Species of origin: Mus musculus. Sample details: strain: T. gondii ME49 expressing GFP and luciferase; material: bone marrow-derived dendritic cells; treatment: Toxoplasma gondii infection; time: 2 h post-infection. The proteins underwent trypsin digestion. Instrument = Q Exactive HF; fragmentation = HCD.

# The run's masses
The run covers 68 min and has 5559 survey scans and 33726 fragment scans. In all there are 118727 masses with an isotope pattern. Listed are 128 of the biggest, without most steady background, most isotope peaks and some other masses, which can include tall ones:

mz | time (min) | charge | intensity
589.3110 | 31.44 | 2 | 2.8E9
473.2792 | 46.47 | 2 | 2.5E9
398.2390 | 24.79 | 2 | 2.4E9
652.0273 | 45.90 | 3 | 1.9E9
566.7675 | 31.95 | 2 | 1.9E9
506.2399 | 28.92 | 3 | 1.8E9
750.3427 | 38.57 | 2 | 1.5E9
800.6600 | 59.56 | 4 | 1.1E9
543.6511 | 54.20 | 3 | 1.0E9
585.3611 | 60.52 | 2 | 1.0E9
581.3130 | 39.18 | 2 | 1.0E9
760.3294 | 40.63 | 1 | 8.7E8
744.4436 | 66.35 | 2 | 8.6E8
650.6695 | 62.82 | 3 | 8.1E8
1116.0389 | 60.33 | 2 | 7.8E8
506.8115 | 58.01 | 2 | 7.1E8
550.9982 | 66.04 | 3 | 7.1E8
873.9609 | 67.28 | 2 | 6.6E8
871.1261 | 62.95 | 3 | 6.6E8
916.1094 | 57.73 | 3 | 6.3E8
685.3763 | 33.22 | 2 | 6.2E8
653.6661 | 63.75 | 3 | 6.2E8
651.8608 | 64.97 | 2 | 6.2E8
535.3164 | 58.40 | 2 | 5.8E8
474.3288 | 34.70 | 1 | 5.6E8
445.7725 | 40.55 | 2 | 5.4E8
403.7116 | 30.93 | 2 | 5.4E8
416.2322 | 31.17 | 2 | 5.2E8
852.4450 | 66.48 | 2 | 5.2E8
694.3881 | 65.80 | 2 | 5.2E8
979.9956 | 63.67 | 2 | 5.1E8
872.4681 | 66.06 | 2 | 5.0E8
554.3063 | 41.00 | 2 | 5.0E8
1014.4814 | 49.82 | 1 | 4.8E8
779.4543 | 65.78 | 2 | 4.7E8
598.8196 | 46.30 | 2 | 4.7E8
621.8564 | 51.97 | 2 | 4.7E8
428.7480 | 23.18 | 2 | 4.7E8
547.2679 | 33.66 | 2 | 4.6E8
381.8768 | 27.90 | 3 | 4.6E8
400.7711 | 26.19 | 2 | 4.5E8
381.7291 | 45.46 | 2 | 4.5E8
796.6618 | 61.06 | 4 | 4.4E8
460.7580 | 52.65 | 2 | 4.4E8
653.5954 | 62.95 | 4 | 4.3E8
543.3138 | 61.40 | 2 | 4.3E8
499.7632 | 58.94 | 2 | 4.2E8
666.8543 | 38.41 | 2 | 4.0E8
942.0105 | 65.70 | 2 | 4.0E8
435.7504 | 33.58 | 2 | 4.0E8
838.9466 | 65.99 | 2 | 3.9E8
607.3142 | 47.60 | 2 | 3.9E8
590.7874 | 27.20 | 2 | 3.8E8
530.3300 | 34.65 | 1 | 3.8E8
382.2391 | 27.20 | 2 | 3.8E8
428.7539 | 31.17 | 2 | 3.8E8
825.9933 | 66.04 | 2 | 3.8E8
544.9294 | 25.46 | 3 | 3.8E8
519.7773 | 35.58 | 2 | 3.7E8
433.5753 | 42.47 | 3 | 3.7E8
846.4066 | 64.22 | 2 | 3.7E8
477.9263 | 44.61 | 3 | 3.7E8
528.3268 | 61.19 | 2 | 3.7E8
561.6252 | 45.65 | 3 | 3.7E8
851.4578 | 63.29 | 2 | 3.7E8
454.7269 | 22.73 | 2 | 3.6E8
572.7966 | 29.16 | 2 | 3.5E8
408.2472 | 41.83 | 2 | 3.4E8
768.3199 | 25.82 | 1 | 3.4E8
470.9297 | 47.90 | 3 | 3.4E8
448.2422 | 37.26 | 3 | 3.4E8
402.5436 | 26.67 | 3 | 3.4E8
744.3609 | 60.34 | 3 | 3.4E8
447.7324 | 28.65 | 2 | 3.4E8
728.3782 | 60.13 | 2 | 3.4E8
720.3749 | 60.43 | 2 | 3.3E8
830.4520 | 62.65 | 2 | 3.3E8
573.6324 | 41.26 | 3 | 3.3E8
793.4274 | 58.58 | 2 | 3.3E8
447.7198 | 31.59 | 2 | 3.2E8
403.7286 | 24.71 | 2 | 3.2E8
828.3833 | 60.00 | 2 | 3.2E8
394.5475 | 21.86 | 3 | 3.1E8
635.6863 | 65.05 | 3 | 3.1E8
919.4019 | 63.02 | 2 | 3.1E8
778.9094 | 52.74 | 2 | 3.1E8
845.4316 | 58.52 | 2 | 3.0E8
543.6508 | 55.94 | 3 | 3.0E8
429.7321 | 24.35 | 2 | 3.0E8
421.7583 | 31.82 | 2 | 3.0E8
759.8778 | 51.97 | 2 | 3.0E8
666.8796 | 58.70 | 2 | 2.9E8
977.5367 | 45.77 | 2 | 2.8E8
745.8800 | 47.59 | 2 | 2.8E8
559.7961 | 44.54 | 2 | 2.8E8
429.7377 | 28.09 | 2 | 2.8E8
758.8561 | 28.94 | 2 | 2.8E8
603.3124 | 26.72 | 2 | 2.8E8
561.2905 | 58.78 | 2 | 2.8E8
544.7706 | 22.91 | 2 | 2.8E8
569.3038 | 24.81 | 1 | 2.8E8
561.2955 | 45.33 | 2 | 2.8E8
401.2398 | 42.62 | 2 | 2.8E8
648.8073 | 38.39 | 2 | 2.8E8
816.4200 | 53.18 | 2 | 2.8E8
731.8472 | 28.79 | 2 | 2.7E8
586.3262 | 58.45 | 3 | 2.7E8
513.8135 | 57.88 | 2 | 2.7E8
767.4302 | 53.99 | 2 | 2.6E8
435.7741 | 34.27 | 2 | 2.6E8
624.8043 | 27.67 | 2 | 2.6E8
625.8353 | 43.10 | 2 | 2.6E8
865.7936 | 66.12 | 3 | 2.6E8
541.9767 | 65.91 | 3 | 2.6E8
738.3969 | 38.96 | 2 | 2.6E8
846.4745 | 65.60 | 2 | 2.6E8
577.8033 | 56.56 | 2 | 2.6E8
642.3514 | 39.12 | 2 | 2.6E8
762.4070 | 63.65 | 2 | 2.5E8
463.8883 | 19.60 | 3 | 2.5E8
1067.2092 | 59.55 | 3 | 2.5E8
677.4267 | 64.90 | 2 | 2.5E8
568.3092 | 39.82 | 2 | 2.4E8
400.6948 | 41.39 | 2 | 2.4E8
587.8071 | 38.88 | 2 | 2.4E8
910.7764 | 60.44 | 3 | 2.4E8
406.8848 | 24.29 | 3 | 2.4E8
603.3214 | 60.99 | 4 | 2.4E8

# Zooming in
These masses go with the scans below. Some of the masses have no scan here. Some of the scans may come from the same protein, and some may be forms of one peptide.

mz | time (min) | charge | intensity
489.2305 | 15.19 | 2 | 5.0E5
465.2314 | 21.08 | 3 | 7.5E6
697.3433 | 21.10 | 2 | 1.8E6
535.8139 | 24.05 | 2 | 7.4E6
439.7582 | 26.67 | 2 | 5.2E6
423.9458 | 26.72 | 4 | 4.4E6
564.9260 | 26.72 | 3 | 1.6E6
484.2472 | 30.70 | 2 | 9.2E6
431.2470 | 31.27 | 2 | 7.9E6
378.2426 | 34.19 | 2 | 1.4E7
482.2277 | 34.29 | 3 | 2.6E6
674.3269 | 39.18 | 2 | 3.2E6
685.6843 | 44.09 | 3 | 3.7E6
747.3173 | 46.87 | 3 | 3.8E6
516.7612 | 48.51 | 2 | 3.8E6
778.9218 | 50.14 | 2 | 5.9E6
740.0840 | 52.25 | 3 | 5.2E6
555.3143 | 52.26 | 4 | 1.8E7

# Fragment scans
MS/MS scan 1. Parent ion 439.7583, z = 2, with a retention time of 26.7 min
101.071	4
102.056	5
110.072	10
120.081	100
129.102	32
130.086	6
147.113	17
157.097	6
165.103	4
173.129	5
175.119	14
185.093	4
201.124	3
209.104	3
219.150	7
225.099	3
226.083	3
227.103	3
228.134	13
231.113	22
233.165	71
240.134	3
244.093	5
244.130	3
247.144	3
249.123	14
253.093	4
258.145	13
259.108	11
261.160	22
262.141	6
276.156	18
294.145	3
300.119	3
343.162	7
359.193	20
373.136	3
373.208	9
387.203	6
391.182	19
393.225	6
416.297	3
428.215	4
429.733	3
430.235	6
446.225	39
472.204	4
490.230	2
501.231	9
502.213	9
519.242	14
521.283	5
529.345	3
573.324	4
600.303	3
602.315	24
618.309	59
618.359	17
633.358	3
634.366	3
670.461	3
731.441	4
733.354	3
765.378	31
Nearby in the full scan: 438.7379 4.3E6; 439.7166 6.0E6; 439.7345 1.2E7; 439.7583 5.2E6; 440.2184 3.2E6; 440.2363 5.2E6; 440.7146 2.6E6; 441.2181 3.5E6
Best hit: FLSDLKR - 0.85
Explained peaks: imm. F 120.081 | y1 175.119 | a2 233.165 | b2 261.160 | y3 416.297 | y5 618.359 | y6 731.441

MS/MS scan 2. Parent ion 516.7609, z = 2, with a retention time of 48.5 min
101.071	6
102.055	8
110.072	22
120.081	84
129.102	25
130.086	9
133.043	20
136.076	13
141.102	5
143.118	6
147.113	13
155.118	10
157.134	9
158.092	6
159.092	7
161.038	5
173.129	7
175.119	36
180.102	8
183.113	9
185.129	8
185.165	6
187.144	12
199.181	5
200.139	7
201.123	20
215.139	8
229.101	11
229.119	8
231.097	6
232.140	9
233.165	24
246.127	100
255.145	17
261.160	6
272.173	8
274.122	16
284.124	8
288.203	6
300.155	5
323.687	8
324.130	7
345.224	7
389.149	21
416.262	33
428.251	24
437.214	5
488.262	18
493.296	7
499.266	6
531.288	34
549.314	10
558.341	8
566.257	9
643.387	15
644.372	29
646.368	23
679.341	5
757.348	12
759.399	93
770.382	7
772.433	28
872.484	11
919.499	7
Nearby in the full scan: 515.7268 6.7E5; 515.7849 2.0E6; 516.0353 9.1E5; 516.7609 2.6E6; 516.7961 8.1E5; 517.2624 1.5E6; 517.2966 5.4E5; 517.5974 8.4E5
Best hit: C(+57.02)LDLDALGR - 0.99
Explained peaks: a1 133.043 | int AL-CO 157.134 | y1-NH3 158.092 | y1 175.119 | int AL 185.129 | int LD-CO 201.123 | int LD 229.119 | y2 232.140 | a2 246.127 | b2 274.122 | int LDA 300.155 | y3 345.224 | b3 389.149 | y4 416.262 | y5 531.288 | y6 644.372 | y7 759.399 | y8 872.484

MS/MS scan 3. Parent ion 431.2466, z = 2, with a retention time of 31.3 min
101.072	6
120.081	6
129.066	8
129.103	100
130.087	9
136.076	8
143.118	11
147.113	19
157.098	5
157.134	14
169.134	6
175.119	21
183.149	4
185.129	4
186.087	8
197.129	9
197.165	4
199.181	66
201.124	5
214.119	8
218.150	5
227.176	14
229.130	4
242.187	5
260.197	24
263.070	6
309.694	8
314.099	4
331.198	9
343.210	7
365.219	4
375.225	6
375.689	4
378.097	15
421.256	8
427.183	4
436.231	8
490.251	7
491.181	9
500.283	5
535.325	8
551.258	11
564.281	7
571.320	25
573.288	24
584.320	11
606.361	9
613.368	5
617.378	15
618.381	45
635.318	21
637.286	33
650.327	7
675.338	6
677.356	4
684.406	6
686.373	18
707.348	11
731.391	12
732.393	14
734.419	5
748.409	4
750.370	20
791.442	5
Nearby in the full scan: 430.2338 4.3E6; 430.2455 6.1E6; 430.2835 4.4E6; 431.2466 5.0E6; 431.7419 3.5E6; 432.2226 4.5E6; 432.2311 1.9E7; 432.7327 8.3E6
Best hit: ILAIEM(+15.99)R - 0.98
Explained peaks: y1 175.119 | a2 199.181 | b2 227.176 | y4-CH4SO 500.283 | y4 564.281 | y5-CH4SO 571.320 | y5 635.318 | y6-CH4SO 684.406 | y6 748.409
Probably mixed in: LLM(+15.99)DDLK [z=2] - y1 147.113 | y2 260.197 | y3 375.225 | y4 490.251 | y5 637.286 | y6 750.370

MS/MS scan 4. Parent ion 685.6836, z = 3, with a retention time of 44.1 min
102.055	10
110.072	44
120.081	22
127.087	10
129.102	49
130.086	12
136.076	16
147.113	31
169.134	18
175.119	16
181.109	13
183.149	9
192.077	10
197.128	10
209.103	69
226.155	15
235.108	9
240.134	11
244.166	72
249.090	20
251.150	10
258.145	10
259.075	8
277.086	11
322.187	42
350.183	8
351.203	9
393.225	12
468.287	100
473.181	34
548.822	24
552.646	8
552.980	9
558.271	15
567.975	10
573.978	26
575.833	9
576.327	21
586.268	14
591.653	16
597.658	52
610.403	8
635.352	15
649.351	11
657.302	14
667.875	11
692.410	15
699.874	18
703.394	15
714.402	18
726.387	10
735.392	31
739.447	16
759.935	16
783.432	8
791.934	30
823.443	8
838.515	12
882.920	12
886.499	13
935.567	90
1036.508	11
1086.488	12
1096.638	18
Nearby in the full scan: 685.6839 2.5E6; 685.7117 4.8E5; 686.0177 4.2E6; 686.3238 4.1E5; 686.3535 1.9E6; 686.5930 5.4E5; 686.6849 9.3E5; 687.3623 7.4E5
Best hit: C(+47.98)LAHLATM(+15.99)GGTPVERPLPK - 0.85
Explained peaks: imm. E 102.055 | imm. H 110.072 | y1-H2O 129.102 | y1-NH3 130.086 | y1 147.113 | int PV-CO 169.134 | int AH-CO 181.109 | int PV 197.128 | int AH 209.103 | y2-H2O 226.155 | y2 244.166 | int TM(+15.99) 249.090 | int HL 251.150 | int LAH 322.187 | int AHLA 393.225 | y8^2+ 468.287 | b4 473.181 | a5 558.271 | y16^3+ 573.978 | y11^2+ 575.833 | b5 586.268 | y17^3+ 597.658 | y5 610.403 | y18^3+ 635.352 | y12^2+ 649.351 | b6 657.302 | y13-CH4SO^2+ 667.875 | int PVERPL 692.410 | y13^2+ 699.874 | y14-CH4SO^2+ 703.394 | y14-H2O^2+ 726.387 | y14^2+ 735.392 | y6 739.447 | y15-CH4SO^2+ 759.935 | y15^2+ 791.934 | y7 838.515 | y8 935.567

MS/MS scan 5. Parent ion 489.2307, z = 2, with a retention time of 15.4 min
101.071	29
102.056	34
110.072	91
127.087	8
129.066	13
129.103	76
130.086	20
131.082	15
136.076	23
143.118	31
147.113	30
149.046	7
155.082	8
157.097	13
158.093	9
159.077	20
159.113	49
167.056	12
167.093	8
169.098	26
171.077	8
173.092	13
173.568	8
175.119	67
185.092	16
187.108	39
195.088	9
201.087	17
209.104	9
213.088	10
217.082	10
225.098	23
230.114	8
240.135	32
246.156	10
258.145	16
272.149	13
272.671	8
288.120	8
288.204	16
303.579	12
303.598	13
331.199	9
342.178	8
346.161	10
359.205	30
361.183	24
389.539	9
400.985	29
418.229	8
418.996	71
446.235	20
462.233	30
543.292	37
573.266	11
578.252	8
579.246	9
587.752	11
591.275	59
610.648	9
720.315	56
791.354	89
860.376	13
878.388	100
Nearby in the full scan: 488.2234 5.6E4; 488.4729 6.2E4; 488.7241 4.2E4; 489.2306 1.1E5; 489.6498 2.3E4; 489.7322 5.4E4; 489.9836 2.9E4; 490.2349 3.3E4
Best hit: VSAEETADR - 0.99
Explained peaks: imm. E 102.056 | int SA-CO 131.082 | int TA-H2O 155.082 | y1-NH3 158.093 | int SA 159.077 | a2 159.113 | b2-H2O 169.098 | int TA 173.092 | y1 175.119 | b2 187.108 | int AE 201.087 | b3-H2O 240.135 | b3 258.145 | int SAE 288.120 | y3 361.183 | y4 462.233 | y5-H2O 573.266 | y5 591.275 | y6 720.315 | y7 791.354 | y8-H2O 860.376 | y8 878.388

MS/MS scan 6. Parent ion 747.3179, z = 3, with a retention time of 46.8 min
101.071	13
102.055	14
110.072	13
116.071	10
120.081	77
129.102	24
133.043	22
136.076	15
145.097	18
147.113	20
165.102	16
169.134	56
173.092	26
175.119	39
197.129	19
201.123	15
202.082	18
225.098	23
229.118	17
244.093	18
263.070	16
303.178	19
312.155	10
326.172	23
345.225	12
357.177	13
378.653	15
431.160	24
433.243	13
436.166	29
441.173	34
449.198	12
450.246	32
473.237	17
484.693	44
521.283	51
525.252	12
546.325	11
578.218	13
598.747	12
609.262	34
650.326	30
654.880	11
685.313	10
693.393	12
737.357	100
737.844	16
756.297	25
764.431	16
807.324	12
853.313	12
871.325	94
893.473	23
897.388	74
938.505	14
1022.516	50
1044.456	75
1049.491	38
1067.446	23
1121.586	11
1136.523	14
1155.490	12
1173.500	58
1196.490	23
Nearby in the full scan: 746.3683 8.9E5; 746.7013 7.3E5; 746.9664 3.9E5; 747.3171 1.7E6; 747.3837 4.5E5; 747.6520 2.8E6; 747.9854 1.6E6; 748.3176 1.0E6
Best hit: SHTDPAM(+15.99)DPVEFC(+57.02)SEAFQR - 0.98
Explained peaks: imm. Q 101.071 | imm. E 102.055 | imm. H 110.072 | imm. F 120.081 | imm. C(cam) 133.043 | int PV-CO 169.134 | y1 175.119 | int PV 197.129 | int VE-CO 201.123 | b2 225.098 | int VE 229.118 | int M(+15.99)D 263.070 | y2 303.178 | int DPV 312.155 | int PVE 326.172 | b7^2+ 378.653 | int DPAM(+15.99) 431.160 | b8^2+ 436.166 | b4 441.173 | y7^2+ 449.198 | y3 450.246 | int PVEF 473.237 | b9^2+ 484.693 | y4 521.283 | b11^2+ 598.747 | b6 609.262 | y5 650.326 | y11^2+ 685.313 | y6 737.357 | b7 756.297 | b8-CH4SO 807.324 | b8-H2O 853.313 | b8 871.325 | y7 897.388 | y8 1044.456 | b10 1067.446 | y9-H2O 1155.490 | y9 1173.500 | b11 1196.490

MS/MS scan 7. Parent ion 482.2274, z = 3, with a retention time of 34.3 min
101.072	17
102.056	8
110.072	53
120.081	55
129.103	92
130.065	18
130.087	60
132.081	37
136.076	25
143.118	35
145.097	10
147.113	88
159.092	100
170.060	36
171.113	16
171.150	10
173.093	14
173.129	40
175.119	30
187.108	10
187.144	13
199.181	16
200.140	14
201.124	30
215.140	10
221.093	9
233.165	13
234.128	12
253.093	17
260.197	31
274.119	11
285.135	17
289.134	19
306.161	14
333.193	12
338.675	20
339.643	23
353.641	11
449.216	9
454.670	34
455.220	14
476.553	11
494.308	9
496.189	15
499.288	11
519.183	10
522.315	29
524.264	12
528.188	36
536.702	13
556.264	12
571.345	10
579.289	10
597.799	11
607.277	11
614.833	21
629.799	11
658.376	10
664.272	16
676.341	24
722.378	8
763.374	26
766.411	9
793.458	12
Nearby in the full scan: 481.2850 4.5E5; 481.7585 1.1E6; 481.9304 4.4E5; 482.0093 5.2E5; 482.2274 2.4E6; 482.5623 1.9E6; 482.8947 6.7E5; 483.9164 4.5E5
Best hit: WFHDHSDM(+15.99)LLK - 0.99
Explained peaks: imm. H 110.072 | imm. F 120.081 | y1-H2O 129.103 | y1-NH3 130.087 | y1 147.113 | imm. W 159.092 | y3^2+ 187.144 | y2 260.197 | a2 306.161 | precursor-NH3^3+ 476.553 | y9-CH4SO^2+ 524.264 | b8^2+ 536.702 | y9^2+ 556.264 | y5-CH4SO 571.345 | y10-CH4SO^2+ 597.799 | y10^2+ 629.799 | y6-CH4SO 658.376 | y6 722.378

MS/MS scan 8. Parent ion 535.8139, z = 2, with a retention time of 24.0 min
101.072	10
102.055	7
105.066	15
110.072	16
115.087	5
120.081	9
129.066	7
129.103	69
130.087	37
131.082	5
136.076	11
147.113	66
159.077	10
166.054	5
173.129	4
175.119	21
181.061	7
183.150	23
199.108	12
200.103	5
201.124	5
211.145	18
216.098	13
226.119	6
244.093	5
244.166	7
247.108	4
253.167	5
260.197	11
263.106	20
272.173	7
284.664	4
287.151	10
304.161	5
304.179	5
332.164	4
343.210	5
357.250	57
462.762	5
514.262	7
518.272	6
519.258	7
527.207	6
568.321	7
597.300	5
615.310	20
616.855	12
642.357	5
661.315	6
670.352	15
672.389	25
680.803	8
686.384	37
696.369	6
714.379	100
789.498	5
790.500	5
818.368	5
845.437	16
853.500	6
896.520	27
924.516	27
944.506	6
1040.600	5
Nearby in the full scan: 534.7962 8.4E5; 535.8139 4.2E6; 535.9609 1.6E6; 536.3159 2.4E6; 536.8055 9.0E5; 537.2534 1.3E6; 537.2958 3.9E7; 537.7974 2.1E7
Best hit: LRDETVPLK - 0.99
Explained peaks: imm. E 102.055 | y1-H2O 129.103 | y1-NH3 130.087 | y1 147.113 | b2-NH3 253.167 | y2 260.197 | y3 357.250 | b8^2+ 462.762 | b4 514.262 | b5-H2O 597.300 | b5 615.310 | a6 686.384 | b6-H2O 696.369 | b6 714.379 | a8 896.520 | b8 924.516

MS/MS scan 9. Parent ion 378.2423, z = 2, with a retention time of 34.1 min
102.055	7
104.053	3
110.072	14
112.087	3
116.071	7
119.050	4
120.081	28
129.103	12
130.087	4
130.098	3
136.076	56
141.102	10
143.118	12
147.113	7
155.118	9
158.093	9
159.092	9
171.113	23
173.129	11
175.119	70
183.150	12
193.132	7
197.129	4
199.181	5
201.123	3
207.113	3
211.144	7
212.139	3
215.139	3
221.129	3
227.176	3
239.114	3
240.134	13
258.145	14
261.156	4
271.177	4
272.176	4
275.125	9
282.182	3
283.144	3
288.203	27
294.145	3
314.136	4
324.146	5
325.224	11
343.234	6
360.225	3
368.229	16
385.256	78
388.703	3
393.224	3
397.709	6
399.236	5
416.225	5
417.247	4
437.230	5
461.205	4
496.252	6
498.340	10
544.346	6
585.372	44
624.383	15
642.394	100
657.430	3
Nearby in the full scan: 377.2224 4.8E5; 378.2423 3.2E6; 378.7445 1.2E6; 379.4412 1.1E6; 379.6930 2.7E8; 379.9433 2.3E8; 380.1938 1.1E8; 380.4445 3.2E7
Best hit: LGSIPLR - 0.98
Explained peaks: imm. R-NH3 112.087 | a2 143.118 | y1-NH3 158.093 | b2 171.113 | int SI-CO 173.129 | y1 175.119 | int IP-CO 183.150 | int SI 201.123 | int IP 211.144 | b3-H2O 240.134 | b3 258.145 | y2-NH3 271.177 | y2 288.203 | y3-NH3 368.229 | y3 385.256 | y4 498.340 | y5 585.372 | y6-H2O 624.383 | y6 642.394

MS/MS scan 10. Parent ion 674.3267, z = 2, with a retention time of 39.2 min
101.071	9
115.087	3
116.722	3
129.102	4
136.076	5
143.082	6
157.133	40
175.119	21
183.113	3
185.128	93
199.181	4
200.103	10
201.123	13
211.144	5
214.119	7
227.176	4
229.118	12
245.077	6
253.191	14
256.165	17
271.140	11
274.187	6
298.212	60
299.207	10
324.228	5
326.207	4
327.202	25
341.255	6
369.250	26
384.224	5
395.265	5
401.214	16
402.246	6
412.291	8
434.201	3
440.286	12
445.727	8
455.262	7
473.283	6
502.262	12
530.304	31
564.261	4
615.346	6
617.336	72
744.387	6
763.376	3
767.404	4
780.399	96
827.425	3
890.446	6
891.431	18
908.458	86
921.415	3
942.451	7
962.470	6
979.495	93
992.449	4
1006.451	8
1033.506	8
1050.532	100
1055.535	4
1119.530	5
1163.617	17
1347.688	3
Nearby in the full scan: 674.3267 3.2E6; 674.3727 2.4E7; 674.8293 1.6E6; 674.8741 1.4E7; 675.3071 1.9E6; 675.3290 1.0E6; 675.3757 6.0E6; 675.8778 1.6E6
Best hit: EVIDM(+15.99)ELTPER - 0.90
Explained peaks: y1 175.119 | a2 201.123 | b2 229.118 | y3 401.214 | y4 502.262 | y5 615.346 | y6 744.387 | y7-CH4SO 827.425 | y7 891.431 | y8-CH4SO 942.451 | y8 1006.451 | y9-CH4SO 1055.535 | y9 1119.530
Probably mixed in: ALIAAQYSGAQVR [z=2] - b2 185.128 | y2 274.187 | b3 298.212 | b4 369.250 | y3 402.246 | b5 440.286 | y4 473.283 | y5 530.304 | y6 617.336 | y7 780.399 | y8 908.458 | y9 979.495 | y10 1050.532 | y11 1163.617

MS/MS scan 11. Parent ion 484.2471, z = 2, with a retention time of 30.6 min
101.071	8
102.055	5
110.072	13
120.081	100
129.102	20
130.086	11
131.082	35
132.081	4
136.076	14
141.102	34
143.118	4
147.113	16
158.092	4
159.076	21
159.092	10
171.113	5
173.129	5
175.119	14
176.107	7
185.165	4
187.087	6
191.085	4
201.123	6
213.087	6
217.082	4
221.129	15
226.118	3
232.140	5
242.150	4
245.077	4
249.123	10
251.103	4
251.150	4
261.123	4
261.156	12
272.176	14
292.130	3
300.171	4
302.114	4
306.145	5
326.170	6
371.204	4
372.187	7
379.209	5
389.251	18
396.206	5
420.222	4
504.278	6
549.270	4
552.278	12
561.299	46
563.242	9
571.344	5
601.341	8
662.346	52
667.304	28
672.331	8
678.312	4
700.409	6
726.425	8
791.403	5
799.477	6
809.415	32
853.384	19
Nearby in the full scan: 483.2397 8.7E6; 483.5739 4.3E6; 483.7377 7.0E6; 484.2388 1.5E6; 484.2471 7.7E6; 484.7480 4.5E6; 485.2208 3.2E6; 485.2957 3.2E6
Best hit: SAFTGDTLR - 0.99
Explained peaks: imm. F 120.081 | a2 131.082 | y1-NH3 158.092 | b2 159.076 | y1 175.119 | int DT 217.082 | int FT-CO 221.129 | int FT 249.123 | b3 306.145 | y3 389.251 | y7-H2O^2+ 396.206 | y4 504.278 | y5 561.299 | y6 662.346 | y7-H2O 791.403 | y7 809.415

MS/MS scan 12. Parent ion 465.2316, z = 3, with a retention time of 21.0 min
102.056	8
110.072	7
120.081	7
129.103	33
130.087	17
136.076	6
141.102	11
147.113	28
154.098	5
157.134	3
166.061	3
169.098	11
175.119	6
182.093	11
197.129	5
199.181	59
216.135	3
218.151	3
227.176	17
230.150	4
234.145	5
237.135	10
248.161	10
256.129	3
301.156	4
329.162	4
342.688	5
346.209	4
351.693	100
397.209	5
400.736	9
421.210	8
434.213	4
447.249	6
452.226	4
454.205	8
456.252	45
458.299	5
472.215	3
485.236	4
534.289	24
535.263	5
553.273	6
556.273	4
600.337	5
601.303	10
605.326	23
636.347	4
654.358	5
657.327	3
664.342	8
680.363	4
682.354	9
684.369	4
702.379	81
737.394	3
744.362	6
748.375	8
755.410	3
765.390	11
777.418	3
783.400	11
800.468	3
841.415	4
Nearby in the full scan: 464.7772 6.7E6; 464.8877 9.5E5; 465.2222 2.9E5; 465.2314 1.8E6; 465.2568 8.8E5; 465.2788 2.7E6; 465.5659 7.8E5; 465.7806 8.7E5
Best hit: VHGGTTPSM(+15.99)IYSK - 0.99
Explained peaks: imm. H 110.072 | y1-H2O 129.103 | y1-NH3 130.087 | imm. Y 136.076 | y1 147.113 | y2-H2O 216.135 | y2 234.145 | b2 237.135 | y3 397.209 | y7^2+ 421.210 | b5-H2O 434.213 | b5 452.226 | b6-H2O 535.263 | b6 553.273 | y5 657.327 | y6-CH4SO 680.363 | y6 744.362 | y7-CH4SO 777.418 | y7 841.415

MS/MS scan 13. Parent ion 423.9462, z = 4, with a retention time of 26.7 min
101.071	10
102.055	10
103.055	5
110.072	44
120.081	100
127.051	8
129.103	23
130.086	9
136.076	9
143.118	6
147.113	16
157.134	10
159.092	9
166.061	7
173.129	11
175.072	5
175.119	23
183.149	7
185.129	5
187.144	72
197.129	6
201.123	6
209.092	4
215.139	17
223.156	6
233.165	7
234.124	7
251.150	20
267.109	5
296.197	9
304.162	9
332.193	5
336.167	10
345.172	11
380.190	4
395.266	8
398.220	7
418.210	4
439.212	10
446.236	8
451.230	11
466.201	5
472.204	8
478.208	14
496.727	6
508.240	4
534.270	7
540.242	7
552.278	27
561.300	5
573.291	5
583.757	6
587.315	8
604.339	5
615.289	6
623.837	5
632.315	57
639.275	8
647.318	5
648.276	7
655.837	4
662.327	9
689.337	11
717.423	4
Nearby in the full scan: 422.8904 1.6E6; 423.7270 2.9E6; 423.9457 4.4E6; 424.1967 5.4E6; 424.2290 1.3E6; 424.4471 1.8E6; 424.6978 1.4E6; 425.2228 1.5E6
Best hit: FLHESSDSTHTFER - 0.99
Explained peaks: imm. E 102.055 | imm. H 110.072 | imm. F 120.081 | int SS 175.072 | y1 175.119 | int LH-CO 223.156 | a2 233.165 | int LH 251.150 | int HE 267.109 | y2 304.162 | y5-H2O^2+ 336.167 | y5^2+ 345.172 | b3 398.220 | y7^2+ 439.212 | y3 451.230 | y12^3+ 478.208 | y8^2+ 496.727 | y4-H2O 534.270 | y9^2+ 540.242 | y4 552.278 | y10^2+ 583.757 | y11-H2O^2+ 639.275 | y11^2+ 648.276 | y5 689.337

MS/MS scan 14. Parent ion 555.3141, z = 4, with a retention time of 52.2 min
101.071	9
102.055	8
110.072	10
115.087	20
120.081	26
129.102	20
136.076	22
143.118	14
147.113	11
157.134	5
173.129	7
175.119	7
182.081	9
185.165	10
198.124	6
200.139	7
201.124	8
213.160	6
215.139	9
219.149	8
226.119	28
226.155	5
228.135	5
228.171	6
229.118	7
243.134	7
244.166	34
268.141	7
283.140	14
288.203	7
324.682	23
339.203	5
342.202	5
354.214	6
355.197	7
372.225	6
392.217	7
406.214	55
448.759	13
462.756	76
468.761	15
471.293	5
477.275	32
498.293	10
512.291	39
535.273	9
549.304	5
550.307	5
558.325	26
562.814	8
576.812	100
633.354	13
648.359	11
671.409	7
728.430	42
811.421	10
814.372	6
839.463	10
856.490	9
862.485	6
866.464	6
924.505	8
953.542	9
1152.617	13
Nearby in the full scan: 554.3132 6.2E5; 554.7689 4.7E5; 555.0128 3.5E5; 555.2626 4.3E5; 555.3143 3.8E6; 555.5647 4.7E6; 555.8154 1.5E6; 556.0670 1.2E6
Best hit: RSPGHLYLVEIPQGLSVQPK - 0.99
Explained peaks: imm. Q 101.071 | imm. E 102.055 | imm. H 110.072 | y1-H2O 129.102 | imm. Y 136.076 | y1 147.113 | int LS-CO 173.129 | int LV-CO 185.165 | int PQ-CO 198.124 | int VQ-CO 200.139 | int LS 201.124 | int LV 213.160 | int EI-CO 215.139 | int PQ 226.119 | y2-H2O 226.155 | int VQ 228.135 | int VE 229.118 | int EI 243.134 | y2 244.166 | b5^2+ 268.141 | int PQG 283.140 | b6^2+ 324.682 | int IPQ 339.203 | int LVE 342.202 | y3-H2O 354.214 | y3-NH3 355.197 | y3 372.225 | b7^2+ 406.214 | b8^2+ 462.756 | y9-NH3^2+ 468.761 | y4 471.293 | y9^2+ 477.275 | b9^2+ 512.291 | b5 535.273 | y5 558.325 | b10^2+ 576.812 | b11^2+ 633.354 | b6 648.359 | y6 671.409 | y7 728.430 | b7 811.421 | y8-NH3 839.463 | y8 856.490 | b8 924.505 | y9 953.542 | b10 1152.617

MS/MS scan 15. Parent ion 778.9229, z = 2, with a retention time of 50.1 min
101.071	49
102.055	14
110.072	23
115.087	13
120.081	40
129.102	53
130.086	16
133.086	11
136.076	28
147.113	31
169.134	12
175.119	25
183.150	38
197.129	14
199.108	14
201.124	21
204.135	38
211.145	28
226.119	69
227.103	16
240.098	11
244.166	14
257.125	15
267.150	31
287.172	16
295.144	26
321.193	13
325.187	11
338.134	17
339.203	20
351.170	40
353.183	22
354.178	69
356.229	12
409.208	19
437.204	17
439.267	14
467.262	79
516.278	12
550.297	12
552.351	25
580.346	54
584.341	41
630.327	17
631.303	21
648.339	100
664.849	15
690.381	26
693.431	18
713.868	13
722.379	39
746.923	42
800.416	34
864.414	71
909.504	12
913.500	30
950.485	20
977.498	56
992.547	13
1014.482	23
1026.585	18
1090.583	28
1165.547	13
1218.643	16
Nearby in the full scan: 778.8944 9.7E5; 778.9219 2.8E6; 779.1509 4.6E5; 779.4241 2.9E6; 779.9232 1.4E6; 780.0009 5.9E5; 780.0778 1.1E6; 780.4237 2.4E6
Best hit: LPQQLLSEPSLM(+15.99)GK - 0.99
Explained peaks: imm. Q 101.071 | imm. E 102.055 | y1-H2O 129.102 | y1-NH3 130.086 | y1 147.113 | a2 183.150 | int EP-CO 199.108 | int LS 201.124 | y2 204.135 | b2 211.145 | int PQ 226.119 | int EP 227.103 | int QQ 257.125 | y3-CH4SO 287.172 | b3-H2O 321.193 | b3 339.203 | y3 351.170 | int PQQ 354.178 | a4 439.267 | b4 467.262 | a5 552.351 | b5 580.346 | y6-CH4SO 584.341 | y6-H2O 630.327 | y6 648.339 | y12-H2O^2+ 664.849 | y13-CH4SO^2+ 690.381 | b6 693.431 | y13-NH3^2+ 713.868 | y13^2+ 722.379 | precursor-CH4SO^2+ 746.923 | y8-CH4SO 800.416 | y8 864.414 | b8 909.504 | y9-CH4SO 913.500 | y9 977.498 | y10-CH4SO 1026.585 | y10 1090.583 | y11 1218.643

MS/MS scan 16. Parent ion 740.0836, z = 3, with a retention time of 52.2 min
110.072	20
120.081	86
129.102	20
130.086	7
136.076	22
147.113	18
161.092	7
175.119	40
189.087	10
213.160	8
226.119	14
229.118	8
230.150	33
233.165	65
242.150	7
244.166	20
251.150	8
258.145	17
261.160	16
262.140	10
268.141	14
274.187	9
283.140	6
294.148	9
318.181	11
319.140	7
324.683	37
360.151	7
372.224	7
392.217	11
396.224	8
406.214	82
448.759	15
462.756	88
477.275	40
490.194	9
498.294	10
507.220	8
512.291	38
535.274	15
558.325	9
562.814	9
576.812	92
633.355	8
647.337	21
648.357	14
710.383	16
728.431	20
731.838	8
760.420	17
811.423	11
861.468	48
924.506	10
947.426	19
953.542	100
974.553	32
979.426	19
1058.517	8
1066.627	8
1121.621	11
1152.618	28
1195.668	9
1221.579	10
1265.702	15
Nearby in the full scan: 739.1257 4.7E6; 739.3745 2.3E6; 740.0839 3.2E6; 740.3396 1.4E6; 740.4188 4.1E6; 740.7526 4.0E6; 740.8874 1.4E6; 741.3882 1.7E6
Same neutral mass as scan 14, at another charge and at about the same time. Recurring here: that scan's b11^2+, y1, y2, y3, y5, y7, y9 and y9^2+.
Best hit: RSPGHLYLVEIPQGLSVQPK - 0.99
Explained peaks: imm. H 110.072 | y1-H2O 129.102 | y1-NH3 130.086 | imm. Y 136.076 | y1 147.113 | int LV 213.160 | int PQ 226.119 | int VE 229.118 | y2 244.166 | int HL 251.150 | int GLS 258.145 | b5^2+ 268.141 | int PQG 283.140 | b6^2+ 324.683 | y3 372.224 | int IPQG 396.224 | b7^2+ 406.214 | b8^2+ 462.756 | y9^2+ 477.275 | b9^2+ 512.291 | b5 535.274 | y5 558.325 | b10^2+ 576.812 | b11^2+ 633.355 | b6 648.357 | y7 728.431 | b7 811.423 | b8 924.506 | y9 953.542 | y10 1066.627 | b10 1152.618 | y11 1195.668 | b11 1265.702
Probably mixed in: STGNFLTLSQAVDK [z=2] - b2 189.087 | y2 262.140 | b4 360.151 | b5 507.220 | y6 647.337 | y7 760.420 | y8 861.468 | y9 974.553 | y10 1121.621

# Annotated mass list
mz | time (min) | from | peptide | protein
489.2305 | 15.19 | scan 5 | VSAEETADR | Rnf213
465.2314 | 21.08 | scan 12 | VHGGTTPSM(+15.99)IYSK | Rnf213
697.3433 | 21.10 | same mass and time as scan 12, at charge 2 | VHGGTTPSM(+15.99)IYSK | Rnf213
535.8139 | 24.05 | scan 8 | LRDETVPLK | Rnf213
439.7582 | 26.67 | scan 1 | FLSDLKR | Rnf213
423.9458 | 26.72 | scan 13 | FLHESSDSTHTFER | Rnf213
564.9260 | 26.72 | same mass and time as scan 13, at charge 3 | FLHESSDSTHTFER | Rnf213
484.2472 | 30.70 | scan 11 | SAFTGDTLR | Rnf213
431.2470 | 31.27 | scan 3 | ILAIEM(+15.99)R | Rnf213
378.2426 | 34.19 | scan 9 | LGSIPLR | Rnf213
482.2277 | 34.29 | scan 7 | WFHDHSDM(+15.99)LLK | Rnf213
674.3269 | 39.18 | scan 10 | EVIDM(+15.99)ELTPER | Rnf213
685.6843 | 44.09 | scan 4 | C(+47.98)LAHLATM(+15.99)GGTPVERPLPK | Rnf213
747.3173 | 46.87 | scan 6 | SHTDPAM(+15.99)DPVEFC(+57.02)SEAFQR | Rnf213
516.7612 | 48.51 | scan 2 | C(+57.02)LDLDALGR | Rnf213
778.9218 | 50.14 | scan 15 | LPQQLLSEPSLM(+15.99)GK | Rnf213
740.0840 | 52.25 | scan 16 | RSPGHLYLVEIPQGLSVQPK | Rnf213
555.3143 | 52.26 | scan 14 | RSPGHLYLVEIPQGLSVQPK | Rnf213

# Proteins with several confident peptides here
- Scans 1, 2, 3, 4, 5, 6, 7, 8, 9, 10, 11, 12, 13, 14, 15 and 16: 15 peptides of E3 ubiquitin-protein ligase RNF213 (Rnf213, E9Q555). These scans cover residues 1726-1739, 1758-1785, 1975-1983, 2051-2070, 2098-2127, 2198-2206, 2364-2370, 2393-2399, 2412-2424, 2508-2523, 2611-2621 and 2626-2639 of its 5148 residues.